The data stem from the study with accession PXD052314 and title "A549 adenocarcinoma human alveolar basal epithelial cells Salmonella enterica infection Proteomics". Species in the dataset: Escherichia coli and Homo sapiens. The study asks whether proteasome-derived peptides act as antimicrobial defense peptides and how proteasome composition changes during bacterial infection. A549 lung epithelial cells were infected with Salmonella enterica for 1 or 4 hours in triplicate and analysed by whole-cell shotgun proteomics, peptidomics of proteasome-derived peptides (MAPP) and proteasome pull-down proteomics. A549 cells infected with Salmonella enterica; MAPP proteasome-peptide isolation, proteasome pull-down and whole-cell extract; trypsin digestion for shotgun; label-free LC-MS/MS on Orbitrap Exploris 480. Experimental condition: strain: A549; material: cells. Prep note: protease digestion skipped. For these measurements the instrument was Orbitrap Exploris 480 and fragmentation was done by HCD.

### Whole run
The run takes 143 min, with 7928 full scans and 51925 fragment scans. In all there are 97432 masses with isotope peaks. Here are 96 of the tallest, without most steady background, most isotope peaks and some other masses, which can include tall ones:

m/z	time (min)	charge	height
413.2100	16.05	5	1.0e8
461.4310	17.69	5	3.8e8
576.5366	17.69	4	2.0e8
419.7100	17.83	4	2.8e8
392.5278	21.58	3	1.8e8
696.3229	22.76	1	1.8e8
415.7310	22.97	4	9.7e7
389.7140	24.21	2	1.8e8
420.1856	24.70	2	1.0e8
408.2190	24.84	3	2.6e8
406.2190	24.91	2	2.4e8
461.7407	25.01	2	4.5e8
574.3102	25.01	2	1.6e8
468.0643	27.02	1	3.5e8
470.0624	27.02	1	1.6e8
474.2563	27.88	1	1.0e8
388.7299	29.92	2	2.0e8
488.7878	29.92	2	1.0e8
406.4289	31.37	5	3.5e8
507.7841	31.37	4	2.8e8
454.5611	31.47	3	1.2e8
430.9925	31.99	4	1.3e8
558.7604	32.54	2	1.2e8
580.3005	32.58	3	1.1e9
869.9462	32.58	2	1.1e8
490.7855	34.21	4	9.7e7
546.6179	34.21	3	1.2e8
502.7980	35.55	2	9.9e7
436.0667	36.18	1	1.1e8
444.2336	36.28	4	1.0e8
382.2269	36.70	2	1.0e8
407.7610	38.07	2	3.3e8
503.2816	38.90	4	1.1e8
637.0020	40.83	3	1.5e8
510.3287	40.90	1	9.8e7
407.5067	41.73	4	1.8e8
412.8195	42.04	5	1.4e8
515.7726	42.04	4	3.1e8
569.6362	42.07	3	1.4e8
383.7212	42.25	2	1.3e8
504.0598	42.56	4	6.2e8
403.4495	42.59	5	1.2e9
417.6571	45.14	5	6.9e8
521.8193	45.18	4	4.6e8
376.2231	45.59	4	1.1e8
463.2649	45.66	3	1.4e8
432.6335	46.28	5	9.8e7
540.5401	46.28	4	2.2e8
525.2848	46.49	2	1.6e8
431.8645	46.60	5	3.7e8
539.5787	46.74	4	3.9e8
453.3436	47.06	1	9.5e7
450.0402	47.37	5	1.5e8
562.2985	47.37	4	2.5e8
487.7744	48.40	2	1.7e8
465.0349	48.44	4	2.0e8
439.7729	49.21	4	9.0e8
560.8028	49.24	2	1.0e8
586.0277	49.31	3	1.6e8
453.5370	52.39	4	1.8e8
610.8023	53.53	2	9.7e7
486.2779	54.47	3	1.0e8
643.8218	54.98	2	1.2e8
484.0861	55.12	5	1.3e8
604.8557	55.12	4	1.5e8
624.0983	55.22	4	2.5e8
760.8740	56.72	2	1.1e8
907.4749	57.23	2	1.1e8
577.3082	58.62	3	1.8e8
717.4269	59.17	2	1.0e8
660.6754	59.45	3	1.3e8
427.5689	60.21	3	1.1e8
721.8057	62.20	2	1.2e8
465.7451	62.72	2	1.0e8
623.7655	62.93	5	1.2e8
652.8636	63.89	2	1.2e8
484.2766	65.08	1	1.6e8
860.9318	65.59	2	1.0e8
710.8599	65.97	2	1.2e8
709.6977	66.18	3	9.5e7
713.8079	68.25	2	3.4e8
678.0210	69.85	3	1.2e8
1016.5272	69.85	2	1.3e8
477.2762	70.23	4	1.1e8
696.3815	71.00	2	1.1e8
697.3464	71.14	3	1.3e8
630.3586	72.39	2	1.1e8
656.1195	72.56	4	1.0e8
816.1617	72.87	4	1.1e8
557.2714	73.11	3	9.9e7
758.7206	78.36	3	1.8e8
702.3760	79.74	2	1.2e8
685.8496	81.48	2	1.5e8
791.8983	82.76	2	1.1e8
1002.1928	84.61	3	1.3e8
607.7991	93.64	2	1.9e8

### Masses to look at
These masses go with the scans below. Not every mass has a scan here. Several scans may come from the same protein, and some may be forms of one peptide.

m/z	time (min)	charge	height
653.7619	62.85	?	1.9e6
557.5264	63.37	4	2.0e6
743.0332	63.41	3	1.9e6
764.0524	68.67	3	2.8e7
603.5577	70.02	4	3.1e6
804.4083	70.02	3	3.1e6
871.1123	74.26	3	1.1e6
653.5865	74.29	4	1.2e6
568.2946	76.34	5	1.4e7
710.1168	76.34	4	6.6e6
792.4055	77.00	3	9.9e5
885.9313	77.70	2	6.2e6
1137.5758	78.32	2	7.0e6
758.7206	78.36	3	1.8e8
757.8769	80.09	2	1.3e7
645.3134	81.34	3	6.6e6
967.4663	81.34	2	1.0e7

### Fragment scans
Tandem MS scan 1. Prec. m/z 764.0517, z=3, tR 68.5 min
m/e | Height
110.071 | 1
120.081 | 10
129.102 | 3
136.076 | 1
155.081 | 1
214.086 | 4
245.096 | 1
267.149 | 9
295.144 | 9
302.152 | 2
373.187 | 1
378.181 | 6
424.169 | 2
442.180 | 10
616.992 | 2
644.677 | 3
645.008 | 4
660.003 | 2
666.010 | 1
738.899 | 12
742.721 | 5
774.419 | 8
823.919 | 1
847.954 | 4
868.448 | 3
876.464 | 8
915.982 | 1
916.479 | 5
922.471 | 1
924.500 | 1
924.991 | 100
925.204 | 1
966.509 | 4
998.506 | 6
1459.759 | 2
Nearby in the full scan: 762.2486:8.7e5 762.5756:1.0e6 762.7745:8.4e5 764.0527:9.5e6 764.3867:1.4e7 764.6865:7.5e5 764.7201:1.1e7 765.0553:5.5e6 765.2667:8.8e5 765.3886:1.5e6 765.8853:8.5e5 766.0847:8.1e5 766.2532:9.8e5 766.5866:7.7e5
What each peak is: y8 at 922.471, y13^2 at 738.899, y14^2 at 774.419, y15^2 at 847.954, y16^2 at 876.464, y17^2 at 924.991, y17^3 at 616.992, y18^2 at 998.506, y18^3 at 666.010, b2 at 295.144, b3 at 442.180, y13-NH3 at 1459.759, y17-H2O^2 at 915.982, y17-NH3^2 at 916.479, y18-CH4SO^2 at 966.509, b3-CH4SO at 378.181, b3-H2O at 424.169, a2 at 267.149, precursor-CH4SO^3 at 742.721, PG internal at 155.081, M[Oxidation]P internal at 245.096, PGF internal at 302.152, PGFA internal at 373.187, F immonium at 120.081, Y immonium at 136.076
First choice: FFM[Oxidation]PGFAPLTSRGSQQYRAL [0.90]
Source protein: Tubulin beta chain (TUBB, P07437) (or a close relative)

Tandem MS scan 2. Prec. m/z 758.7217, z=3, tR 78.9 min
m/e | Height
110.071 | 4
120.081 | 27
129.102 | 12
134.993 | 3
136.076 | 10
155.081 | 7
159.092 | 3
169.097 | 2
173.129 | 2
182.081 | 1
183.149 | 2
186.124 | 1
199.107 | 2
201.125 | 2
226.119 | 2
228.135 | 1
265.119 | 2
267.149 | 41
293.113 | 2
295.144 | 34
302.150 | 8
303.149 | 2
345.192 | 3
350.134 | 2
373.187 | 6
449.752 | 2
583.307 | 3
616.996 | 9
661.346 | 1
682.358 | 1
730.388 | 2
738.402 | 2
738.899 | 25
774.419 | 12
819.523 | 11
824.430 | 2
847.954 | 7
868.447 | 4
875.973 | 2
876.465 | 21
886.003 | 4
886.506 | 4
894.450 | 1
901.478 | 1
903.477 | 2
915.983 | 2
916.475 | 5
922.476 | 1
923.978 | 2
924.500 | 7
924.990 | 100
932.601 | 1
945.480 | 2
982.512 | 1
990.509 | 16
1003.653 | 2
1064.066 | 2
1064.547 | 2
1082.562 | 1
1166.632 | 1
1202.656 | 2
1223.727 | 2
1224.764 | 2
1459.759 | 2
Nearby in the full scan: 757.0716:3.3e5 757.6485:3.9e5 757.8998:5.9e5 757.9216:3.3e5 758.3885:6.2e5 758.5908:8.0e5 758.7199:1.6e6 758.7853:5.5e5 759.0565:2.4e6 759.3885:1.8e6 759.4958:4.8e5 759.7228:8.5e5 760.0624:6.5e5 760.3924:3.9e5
Compared with scan 1, the neutral mass is about 15.99 Da lighter. Recurring here: that scan's b2, y8, y13^2, y14^2, y15^2, y16^2, y17^2 and y17^3. Shifted by that mass, divided by the ion's charge: scan 1's y18^2 to 990.509.
What each peak is: y8 at 922.476, y10^2 at 583.307, y13^2 at 738.899, y14^2 at 774.419, y15^2 at 847.954, y16^2 at 876.465, y17^2 at 924.990, y17^3 at 616.996, y18^2 at 990.509, b2 at 295.144, y13-NH3 at 1459.759, y13-NH3^2 at 730.388, y17-H2O^2 at 915.983, y17-NH3^2 at 916.475, a2 at 267.149, PG internal at 155.081, AP internal at 169.097, PGF internal at 302.150, PGFA internal at 373.187, F immonium at 120.081, Y immonium at 136.076
First choice: FFMPGFAPLTSRGSQQYRAL [0.90]
Source protein: Tubulin beta chain (TUBB, P07437) (or a close relative)

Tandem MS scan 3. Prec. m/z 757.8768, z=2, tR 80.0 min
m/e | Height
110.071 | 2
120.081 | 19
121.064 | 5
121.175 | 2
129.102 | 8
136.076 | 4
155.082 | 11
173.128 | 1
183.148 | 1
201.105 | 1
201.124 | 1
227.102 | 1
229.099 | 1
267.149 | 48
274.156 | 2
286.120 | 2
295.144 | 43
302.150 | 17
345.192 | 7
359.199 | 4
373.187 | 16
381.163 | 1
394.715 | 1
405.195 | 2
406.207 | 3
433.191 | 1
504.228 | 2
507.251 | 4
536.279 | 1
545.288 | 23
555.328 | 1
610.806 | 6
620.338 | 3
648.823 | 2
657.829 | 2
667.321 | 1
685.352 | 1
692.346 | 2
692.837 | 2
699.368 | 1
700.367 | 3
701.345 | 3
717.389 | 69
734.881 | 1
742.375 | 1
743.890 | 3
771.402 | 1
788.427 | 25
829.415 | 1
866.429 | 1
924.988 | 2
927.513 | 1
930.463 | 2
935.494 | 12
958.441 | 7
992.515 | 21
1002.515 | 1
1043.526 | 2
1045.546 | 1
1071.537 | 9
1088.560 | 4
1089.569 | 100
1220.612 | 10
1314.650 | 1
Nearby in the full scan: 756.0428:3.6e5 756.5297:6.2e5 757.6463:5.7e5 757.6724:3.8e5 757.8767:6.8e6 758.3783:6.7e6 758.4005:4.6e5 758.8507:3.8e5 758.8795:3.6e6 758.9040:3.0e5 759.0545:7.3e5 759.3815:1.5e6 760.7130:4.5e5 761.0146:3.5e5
Compared with scan 2, this peptide measures about 759.40 Da lighter. The peaks in common include scan 2's b2. Moved by the same mass, divided by the ion's charge: that scan's y13^2 to 359.199 (y7^2 here), y14^2 to 394.715 (y8^2 here), y17^2 to 545.288 (y11^2 here), y18^2 to 610.806 (y12^2 here).
What each peak is: y4 at 406.207, y5 at 507.251, y6 at 620.338, y7 at 717.389, y7^2 at 359.199, y8 at 788.427, y8^2 at 394.715, y9 at 935.494, y10 at 992.515, y11 at 1089.569, y11^2 at 545.288, y12 at 1220.612, y12^2 at 610.806, b2 at 295.144, y3-NH3 at 302.150, y7-NH3 at 700.367, y8-NH3 at 771.402, y11-H2O^2 at 536.279, a2 at 267.149, PG internal at 155.082, MP-CO internal at 201.105, MP internal at 229.099, MPG internal at 286.120, PGFA internal at 373.187, FMPG internal at 433.191, PLTSR internal at 555.328, F immonium at 120.081
First choice: FFMPGFAPLTSRGS [0.99]
Source protein: Tubulin beta chain (TUBB, P07437) (or a close relative)

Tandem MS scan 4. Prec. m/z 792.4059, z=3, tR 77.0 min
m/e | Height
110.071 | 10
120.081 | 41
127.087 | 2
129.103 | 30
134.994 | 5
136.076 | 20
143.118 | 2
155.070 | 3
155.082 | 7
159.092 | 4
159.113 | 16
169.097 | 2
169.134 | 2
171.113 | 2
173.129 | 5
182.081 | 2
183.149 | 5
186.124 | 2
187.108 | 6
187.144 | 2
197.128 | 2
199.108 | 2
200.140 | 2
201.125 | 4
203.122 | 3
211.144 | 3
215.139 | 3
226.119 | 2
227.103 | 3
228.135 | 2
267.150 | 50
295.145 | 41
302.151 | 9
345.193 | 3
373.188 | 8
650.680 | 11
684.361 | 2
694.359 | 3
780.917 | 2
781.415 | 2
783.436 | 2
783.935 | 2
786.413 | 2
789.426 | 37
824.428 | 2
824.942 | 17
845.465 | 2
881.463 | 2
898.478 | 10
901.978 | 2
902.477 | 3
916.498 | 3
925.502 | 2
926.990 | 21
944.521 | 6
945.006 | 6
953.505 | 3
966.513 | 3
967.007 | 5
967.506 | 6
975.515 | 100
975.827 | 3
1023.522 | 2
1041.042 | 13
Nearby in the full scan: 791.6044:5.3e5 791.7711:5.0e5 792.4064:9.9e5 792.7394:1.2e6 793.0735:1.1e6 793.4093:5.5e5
Against scan 2, the neutral mass is about 101.05 Da heavier. Shared peaks include scan 2's b2. Moved by the same mass, divided by the ion's charge: scan 2's y8 to 1023.522 (y9 here), y13^2 to 789.426 (y14^2 here), y14^2 to 824.942 (y15^2 here), y15^2 to 898.478 (y16^2 here), y16^2 to 926.990 (y17^2 here).
What each peak is: y8 at 966.513, y9 at 1023.522, y12^2 at 684.361, y14^2 at 789.426, y15^2 at 824.942, y16^2 at 898.478, y17^2 at 926.990, y18^2 at 975.515, y18^3 at 650.680, y19^2 at 1041.042, y19^3 at 694.359, b2 at 295.145, y2-H2O at 215.139, y14-NH3^2 at 780.917, y18-NH3^2 at 967.007, a2 at 267.150, PG-CO internal at 127.087, PG internal at 155.082, AP internal at 169.097, PL-CO internal at 183.149, PL internal at 211.144, PGF internal at 302.151, PGFA internal at 373.188, F immonium at 120.081, Y immonium at 136.076, y14-NH3^2 isotope at 781.415, y18-NH3^2 isotope at 967.506
First choice: FFMPGFAPLTSRGSQQYRALT [0.90]
Source protein: Tubulin beta chain (TUBB, P07437) (or a close relative)

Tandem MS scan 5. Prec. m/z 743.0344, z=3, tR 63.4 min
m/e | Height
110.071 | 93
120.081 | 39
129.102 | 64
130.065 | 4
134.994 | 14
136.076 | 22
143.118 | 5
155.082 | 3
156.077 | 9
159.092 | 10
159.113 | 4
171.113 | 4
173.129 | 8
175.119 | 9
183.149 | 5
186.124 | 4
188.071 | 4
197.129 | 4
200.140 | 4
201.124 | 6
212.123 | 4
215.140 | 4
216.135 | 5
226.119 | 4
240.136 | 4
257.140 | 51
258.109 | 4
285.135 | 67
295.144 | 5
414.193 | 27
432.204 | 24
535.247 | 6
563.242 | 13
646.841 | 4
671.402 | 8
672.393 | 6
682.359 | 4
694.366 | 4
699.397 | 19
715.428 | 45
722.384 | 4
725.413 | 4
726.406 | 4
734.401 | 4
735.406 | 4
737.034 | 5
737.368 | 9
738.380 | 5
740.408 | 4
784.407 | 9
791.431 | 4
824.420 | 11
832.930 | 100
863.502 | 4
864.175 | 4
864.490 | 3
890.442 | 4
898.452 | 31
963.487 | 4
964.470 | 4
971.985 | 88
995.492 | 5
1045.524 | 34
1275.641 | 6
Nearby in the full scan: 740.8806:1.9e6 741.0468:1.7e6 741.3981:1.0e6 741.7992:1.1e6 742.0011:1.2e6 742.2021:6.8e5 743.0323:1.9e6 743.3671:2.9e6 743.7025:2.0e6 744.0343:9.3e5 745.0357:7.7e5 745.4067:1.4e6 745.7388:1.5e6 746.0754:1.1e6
What each peak is: y1 at 175.119, y11^2 at 646.841, y12^2 at 682.359, y14^2 at 784.407, y15^2 at 832.930, y16^2 at 898.452, y17^2 at 971.985, y18^2 at 1045.524, b2 at 285.135, b3 at 432.204, b4 at 563.242, y8-H2O at 963.487, y8-NH3 at 964.470, y11-NH3 at 1275.641, y15-NH3^2 at 824.420, b3-H2O at 414.193, a2 at 257.140, a4 at 535.247, precursor-H2O^3 at 737.034, PG internal at 155.082, LT-H2O internal at 197.129, LT internal at 215.140, FF internal at 295.144, H immonium at 110.071, F immonium at 120.081, Y immonium at 136.076, precursor-H2O^3 isotope at 737.368
First choice: HFFMPGFAPLTSRGSQQYR [0.90]
Source protein: Tubulin beta chain (TUBB, P07437) (or a close relative)

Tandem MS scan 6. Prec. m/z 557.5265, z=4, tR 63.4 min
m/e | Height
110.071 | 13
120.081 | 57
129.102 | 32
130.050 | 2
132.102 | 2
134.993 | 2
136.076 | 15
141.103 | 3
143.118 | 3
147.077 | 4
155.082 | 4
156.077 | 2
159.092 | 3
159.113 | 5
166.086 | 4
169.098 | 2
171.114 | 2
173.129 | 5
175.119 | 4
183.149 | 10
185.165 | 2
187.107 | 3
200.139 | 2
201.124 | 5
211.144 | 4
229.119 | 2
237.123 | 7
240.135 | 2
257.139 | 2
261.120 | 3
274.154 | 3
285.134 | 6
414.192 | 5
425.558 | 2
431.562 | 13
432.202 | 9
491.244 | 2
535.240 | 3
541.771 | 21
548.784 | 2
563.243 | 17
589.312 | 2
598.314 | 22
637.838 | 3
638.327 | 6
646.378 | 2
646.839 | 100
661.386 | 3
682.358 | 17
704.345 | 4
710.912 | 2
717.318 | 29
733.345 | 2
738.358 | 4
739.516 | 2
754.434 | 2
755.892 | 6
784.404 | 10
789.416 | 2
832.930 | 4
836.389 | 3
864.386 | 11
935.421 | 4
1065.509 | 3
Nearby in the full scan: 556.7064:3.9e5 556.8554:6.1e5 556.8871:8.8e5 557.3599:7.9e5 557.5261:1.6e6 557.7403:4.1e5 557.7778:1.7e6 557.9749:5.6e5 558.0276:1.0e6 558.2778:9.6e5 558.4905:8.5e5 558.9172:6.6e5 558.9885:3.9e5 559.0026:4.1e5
Same neutral mass as scan 5, at another charge and at about the same time. Recurring here: scan 5's b2, b3, b4, y1, y11^2, y12^2, y14^2 and y15^2.
What each peak is: y1 at 175.119, y6 at 738.358, y8^2 at 491.244, y9^2 at 541.771, y10^2 at 598.314, y11^2 at 646.839, y11^3 at 431.562, y12^2 at 682.358, y13^2 at 755.892, y14^2 at 784.404, y15^2 at 832.930, b2 at 285.134, b3 at 432.202, b4 at 563.243, b6 at 717.318, b7 at 864.386, b8 at 935.421, y9-NH3 at 1065.509, y10-H2O^2 at 589.312, y11-H2O^2 at 637.838, y11-NH3^2 at 638.327, b3-H2O at 414.192, a2 at 257.139, a7 at 836.389, AP-CO internal at 141.103, PG internal at 155.082, AP internal at 169.098, PL-CO internal at 183.149, PL internal at 211.144, H immonium at 110.071, F immonium at 120.081, Y immonium at 136.076
First choice: HFFMPGFAPLTSRGSQQYR [0.99]
Source protein: Tubulin beta chain (TUBB, P07437) (or a close relative)

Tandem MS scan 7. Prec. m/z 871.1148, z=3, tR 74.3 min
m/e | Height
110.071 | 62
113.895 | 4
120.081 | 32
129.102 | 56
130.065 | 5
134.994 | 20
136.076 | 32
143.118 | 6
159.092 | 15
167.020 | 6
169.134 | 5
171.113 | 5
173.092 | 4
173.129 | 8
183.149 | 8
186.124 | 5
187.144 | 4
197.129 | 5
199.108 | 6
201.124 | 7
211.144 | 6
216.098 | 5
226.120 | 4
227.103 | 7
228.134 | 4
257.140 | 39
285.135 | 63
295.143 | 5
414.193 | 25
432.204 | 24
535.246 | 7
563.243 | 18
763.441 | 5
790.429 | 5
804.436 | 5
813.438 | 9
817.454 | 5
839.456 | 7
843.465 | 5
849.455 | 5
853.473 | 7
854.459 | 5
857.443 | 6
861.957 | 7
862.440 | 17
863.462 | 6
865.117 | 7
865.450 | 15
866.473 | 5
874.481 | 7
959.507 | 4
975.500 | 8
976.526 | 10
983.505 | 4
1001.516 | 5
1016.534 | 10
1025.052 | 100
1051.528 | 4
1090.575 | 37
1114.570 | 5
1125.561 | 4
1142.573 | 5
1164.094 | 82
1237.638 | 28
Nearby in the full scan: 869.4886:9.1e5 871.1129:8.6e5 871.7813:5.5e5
Against scan 5, this peptide measures about 384.24 Da heavier. Recurring here: scan 5's b2, b3 and b4. Shifted by that mass, divided by the ion's charge: that scan's y12^2 to 874.481 (y16^2 here), y14^2 to 976.526 (y18^2 here), y15^2 to 1025.052 (y19^2 here), y16^2 to 1090.575 (y20^2 here), y17^2 to 1164.094 (y21^2 here).
What each peak is: y14^2 at 790.429, y16^2 at 874.481, y18^2 at 976.526, y19^2 at 1025.052, y20^2 at 1090.575, y21^2 at 1164.094, y22^2 at 1237.638, b2 at 285.135, b3 at 432.204, b4 at 563.243, y2-H2O at 201.124, y19-NH3^2 at 1016.534, b3-H2O at 414.193, a2 at 257.140, a4 at 535.246, precursor-H2O^3 at 865.117, precursor-NH3^3 at 865.450, PL-CO internal at 183.149, PL internal at 211.144, SQ internal at 216.098, FF internal at 295.143, H immonium at 110.071, F immonium at 120.081, Y immonium at 136.076
First choice: HFFMPGFAPLTSRGSQQYRALTV [0.90]
Source protein: Tubulin beta chain (TUBB, P07437) (or a close relative)

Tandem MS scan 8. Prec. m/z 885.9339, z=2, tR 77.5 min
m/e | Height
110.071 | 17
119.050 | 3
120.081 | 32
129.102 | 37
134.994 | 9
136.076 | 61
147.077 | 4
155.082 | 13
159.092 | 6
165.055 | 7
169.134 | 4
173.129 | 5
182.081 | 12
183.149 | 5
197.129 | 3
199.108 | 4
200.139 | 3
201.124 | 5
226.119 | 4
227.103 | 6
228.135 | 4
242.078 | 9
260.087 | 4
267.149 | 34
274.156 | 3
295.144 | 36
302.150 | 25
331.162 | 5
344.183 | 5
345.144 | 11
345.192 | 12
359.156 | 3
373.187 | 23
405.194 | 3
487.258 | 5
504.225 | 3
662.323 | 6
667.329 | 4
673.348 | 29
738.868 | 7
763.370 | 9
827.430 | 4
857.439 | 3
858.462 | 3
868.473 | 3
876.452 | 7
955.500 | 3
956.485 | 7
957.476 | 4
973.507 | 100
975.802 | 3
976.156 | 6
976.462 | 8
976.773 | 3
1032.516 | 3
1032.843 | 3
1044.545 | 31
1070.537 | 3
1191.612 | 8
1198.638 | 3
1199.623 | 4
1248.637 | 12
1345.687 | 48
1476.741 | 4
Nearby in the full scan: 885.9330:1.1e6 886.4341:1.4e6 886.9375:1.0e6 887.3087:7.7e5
Relative to scan 3, this peptide measures about 256.11 Da heavier. Shared peaks include that scan's b2. Moved by the same mass, divided by the ion's charge: that scan's y4 to 662.323 (y6 here), y5 to 763.370 (y7 here), y6 to 876.452 (y8 here), y7 to 973.507 (y9 here), y7^2 to 487.258 (y9^2 here).
What each peak is: y1 at 147.077, y6 at 662.323, y7 at 763.370, y8 at 876.452, y9 at 973.507, y9^2 at 487.258, y10 at 1044.545, y11 at 1191.612, y12 at 1248.637, y13 at 1345.687, y13^2 at 673.348, y14 at 1476.741, y14^2 at 738.868, b2 at 295.144, y3-NH3 at 345.144, y9-H2O at 955.500, y9-NH3 at 956.485, a2 at 267.149, PG internal at 155.082, PGF internal at 302.150, PGFA internal at 373.187, F immonium at 120.081
First choice: FFMPGFAPLTSRGSQQ [0.99]
Source protein: Tubulin beta chain (TUBB, P07437) (or a close relative)

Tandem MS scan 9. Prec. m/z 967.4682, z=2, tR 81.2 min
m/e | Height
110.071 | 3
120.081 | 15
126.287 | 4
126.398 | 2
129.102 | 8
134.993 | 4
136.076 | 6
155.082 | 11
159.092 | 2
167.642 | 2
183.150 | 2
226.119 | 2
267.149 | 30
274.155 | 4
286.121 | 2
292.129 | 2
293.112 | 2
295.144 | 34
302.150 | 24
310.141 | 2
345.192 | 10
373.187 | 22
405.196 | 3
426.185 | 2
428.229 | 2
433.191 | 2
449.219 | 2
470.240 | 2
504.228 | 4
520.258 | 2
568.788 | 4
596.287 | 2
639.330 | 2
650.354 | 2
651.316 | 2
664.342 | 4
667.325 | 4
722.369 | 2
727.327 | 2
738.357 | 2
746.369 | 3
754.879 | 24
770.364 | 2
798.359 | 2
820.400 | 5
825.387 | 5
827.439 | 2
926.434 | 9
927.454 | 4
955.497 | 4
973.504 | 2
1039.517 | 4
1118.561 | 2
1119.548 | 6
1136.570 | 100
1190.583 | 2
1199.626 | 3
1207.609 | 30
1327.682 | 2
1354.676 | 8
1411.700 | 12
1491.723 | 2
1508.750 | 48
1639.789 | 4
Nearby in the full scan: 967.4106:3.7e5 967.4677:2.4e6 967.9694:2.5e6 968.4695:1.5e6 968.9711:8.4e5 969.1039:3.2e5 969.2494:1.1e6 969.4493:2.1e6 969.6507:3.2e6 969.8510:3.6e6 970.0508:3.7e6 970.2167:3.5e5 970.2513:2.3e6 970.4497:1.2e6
Against scan 8, this peptide measures about 163.07 Da heavier. Recurring here: that scan's b2. Shifted by that mass: that scan's y1 to 310.141 (y2 here), y6 to 825.387 (y7 here), y7 to 926.434 (y8 here), y8 to 1039.517 (y9 here), y9 to 1136.570 (y10 here).
What each peak is: y2 at 310.141, y6 at 738.357, y7 at 825.387, y8 at 926.434, y9 at 1039.517, y9^2 at 520.258, y10 at 1136.570, y10^2 at 568.788, y11 at 1207.609, y12 at 1354.676, y13 at 1411.700, y14 at 1508.750, y14^2 at 754.879, y15 at 1639.789, y15^2 at 820.400, b2 at 295.144, b3 at 426.185, b6 at 727.327, b7 at 798.359, y2-H2O at 292.129, y2-NH3 at 293.112, y10-H2O at 1118.561, y10-NH3 at 1119.548, y11-NH3 at 1190.583, y14-NH3 at 1491.723, y14-NH3^2 at 746.369, a2 at 267.149, PG internal at 155.082, MPG internal at 286.121, PGF internal at 302.150, PGFA internal at 373.187, FMPG internal at 433.191, PGFAP internal at 470.240, F immonium at 120.081, Y immonium at 136.076
First choice: FFMPGFAPLTSRGSQQY [0.99]
Source protein: Tubulin beta chain (TUBB, P07437) (or a close relative)

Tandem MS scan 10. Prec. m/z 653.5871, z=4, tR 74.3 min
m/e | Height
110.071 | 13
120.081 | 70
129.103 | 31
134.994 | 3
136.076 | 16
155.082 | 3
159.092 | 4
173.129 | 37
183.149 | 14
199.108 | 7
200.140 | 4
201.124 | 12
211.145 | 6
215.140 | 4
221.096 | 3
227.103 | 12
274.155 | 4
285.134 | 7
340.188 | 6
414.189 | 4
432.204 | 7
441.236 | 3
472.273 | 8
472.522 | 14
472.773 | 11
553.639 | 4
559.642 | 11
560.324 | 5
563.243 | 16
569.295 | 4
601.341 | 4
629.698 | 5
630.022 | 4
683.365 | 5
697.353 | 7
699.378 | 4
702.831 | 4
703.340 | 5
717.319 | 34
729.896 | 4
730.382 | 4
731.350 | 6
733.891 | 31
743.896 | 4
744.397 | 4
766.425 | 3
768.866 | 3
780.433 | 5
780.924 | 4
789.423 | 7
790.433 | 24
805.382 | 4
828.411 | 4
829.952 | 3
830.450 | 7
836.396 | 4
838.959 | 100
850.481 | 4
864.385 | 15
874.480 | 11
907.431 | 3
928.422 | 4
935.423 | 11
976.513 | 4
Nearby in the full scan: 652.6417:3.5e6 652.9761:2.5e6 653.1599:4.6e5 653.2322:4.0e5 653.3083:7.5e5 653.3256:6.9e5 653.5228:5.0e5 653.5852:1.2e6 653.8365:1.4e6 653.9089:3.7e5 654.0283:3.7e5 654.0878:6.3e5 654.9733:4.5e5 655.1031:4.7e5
The same neutral mass as scan 7, in a different charge state and at about the same time. The peaks in common include scan 7's b2, b3, b4, y14^2, y16^2 and y18^2.
What each peak is: y7 at 850.481, y12^2 at 683.365, y13^2 at 733.891, y14^2 at 790.433, y15^2 at 838.959, y15^3 at 559.642, y16^2 at 874.480, y18^2 at 976.513, b2 at 285.134, b3 at 432.204, b4 at 563.243, b6 at 717.319, b7 at 864.385, b8 at 935.423, y2-H2O at 201.124, y15-H2O^2 at 829.952, y15-NH3^2 at 830.450, b3-H2O at 414.189, a7 at 836.396, a8 at 907.431, PG internal at 155.082, PL-CO internal at 183.149, PL internal at 211.145, LT internal at 215.140, H immonium at 110.071, F immonium at 120.081, Y immonium at 136.076
First choice: HFFMPGFAPLTSRGSQQYRALTV [0.99]
Source protein: Tubulin beta chain (TUBB, P07437) (or a close relative)

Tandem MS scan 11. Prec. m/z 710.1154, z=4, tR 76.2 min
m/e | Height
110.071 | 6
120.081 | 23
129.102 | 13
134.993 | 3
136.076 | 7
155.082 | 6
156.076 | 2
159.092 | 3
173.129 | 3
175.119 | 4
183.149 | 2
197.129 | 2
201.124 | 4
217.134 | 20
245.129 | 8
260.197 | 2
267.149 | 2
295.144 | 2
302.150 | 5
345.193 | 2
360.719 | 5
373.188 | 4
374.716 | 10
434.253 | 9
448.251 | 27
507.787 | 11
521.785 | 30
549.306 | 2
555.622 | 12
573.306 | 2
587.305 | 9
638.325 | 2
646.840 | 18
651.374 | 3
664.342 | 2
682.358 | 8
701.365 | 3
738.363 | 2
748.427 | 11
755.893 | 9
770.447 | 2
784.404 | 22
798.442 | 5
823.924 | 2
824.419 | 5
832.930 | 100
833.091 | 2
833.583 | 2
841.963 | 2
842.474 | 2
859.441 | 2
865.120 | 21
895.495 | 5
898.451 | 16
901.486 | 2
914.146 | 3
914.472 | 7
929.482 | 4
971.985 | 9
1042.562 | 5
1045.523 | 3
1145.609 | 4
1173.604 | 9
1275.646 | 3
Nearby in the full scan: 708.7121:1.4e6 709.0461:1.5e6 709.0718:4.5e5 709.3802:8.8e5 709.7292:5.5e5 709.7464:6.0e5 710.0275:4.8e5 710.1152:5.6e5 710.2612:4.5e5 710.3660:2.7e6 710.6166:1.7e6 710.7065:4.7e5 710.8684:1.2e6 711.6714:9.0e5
Compared with scan 5, the neutral mass is about 610.35 Da heavier. Shared peaks include scan 5's y1, y11^2, y12^2, y14^2, y15^2, y16^2, y17^2 and y18^2. Shifted by that mass: scan 5's b2 to 895.495 (b7 here), b3 to 1042.562 (b8 here), b4 to 1173.604 (b9 here).
What each peak is: y1 at 175.119, y11^2 at 646.840, y12^2 at 682.358, y13^2 at 755.893, y14^2 at 784.404, y15^2 at 832.930, y15^3 at 555.622, y16^2 at 898.451, y17^2 at 971.985, y18^2 at 1045.523, y22^3 at 865.120, b2 at 245.129, b6 at 748.427, b6^2 at 374.716, b7 at 895.495, b7^2 at 448.251, b8 at 1042.562, b8^2 at 521.785, b9 at 1173.604, b9^2 at 587.305, b11^2 at 664.342, y11-NH3 at 1275.646, y11-NH3^2 at 638.325, y15-H2O^2 at 823.924, y15-NH3^2 at 824.419, a2 at 217.134, a9 at 1145.609, PG internal at 155.082, FF-CO internal at 267.149, FF internal at 295.144, PGF internal at 302.150, PGFA internal at 373.188, PRLHF internal at 651.374, PRLHFF internal at 798.442, H immonium at 110.071, F immonium at 120.081, Y immonium at 136.076
First choice: PFPRLHFFMPGFAPLTSRGSQQYR [0.99]
Source protein: Tubulin beta chain (TUBB, P07437) (or a close relative)

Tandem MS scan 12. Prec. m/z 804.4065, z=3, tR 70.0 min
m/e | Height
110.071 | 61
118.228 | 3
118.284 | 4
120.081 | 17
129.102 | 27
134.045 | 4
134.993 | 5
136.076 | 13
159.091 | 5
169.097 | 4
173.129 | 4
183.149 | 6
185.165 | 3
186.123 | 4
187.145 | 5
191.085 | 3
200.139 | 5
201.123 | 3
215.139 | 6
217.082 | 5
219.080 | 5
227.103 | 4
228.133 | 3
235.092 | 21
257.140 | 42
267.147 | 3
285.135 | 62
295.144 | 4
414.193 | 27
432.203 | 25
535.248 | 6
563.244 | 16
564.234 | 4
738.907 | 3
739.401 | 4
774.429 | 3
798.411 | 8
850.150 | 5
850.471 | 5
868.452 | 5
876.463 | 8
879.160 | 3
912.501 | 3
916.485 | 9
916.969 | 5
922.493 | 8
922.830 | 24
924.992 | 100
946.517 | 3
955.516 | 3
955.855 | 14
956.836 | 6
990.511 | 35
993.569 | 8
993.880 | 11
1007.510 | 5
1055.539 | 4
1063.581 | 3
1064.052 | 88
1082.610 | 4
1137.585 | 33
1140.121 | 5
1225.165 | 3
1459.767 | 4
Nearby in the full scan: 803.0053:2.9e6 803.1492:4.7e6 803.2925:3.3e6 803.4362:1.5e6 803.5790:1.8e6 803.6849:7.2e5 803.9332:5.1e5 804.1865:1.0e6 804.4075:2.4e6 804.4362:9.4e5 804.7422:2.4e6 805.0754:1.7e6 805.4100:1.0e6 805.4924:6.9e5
Against scan 2, the neutral mass is about 137.05 Da heavier. Shared peaks include scan 2's y13^2, y14^2, y16^2, y17^2 and y18^2. Shifted by that mass: that scan's b2 to 432.203 (b3 here).
What each peak is: y13^2 at 738.907, y14^2 at 774.429, y16^2 at 876.463, y17^2 at 924.992, y18^2 at 990.511, y19^2 at 1064.052, y20^2 at 1137.585, b2 at 285.135, b3 at 432.203, b4 at 563.244, y13-NH3 at 1459.767, y17-NH3^2 at 916.485, y19-NH3^2 at 1055.539, b3-H2O at 414.193, a2 at 257.140, a4 at 535.248, precursor-H2O^3 at 798.411, AP internal at 169.097, LT-CO internal at 187.145, LT internal at 215.139, FF-CO internal at 267.147, FF internal at 295.144, H immonium at 110.071, F immonium at 120.081, Y immonium at 136.076
First choice: HFFMPGFAPLTSRGSQQYRAL [0.90]
Source protein: Tubulin beta chain (TUBB, P07437) (or a close relative)

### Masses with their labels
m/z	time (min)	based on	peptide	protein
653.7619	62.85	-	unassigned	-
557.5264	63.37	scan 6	HFFMPGFAPLTSRGSQQYR	TUBB (or a close relative)
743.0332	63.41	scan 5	HFFMPGFAPLTSRGSQQYR	TUBB (or a close relative)
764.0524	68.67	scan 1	FFM[Oxidation]PGFAPLTSRGSQQYRAL	TUBB (or a close relative)
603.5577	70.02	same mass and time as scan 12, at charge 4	HFFMPGFAPLTSRGSQQYRAL	TUBB (or a close relative)
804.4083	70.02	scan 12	HFFMPGFAPLTSRGSQQYRAL	TUBB (or a close relative)
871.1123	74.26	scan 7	HFFMPGFAPLTSRGSQQYRALTV	TUBB (or a close relative)
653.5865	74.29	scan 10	HFFMPGFAPLTSRGSQQYRALTV	TUBB (or a close relative)
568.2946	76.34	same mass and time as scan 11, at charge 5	PFPRLHFFMPGFAPLTSRGSQQYR	TUBB (or a close relative)
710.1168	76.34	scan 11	PFPRLHFFMPGFAPLTSRGSQQYR	TUBB (or a close relative)
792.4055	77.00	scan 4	FFMPGFAPLTSRGSQQYRALT	TUBB (or a close relative)
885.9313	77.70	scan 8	FFMPGFAPLTSRGSQQ	TUBB (or a close relative)
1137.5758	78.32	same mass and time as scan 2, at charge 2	FFMPGFAPLTSRGSQQYRAL	TUBB (or a close relative)
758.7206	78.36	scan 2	FFMPGFAPLTSRGSQQYRAL	TUBB (or a close relative)
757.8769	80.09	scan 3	FFMPGFAPLTSRGS	TUBB (or a close relative)
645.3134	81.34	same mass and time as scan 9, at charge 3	FFMPGFAPLTSRGSQQY	TUBB (or a close relative)
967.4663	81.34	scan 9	FFMPGFAPLTSRGSQQY	TUBB (or a close relative)

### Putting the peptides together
- Scans 1, 2, 3, 4, 5, 6, 7, 8, 9, 10, 11 and 12: 9 peptides of Tubulin beta chain (TUBB, P07437). These scans cover residues 259-286 of its 444 residues. Each could also come from a close relative.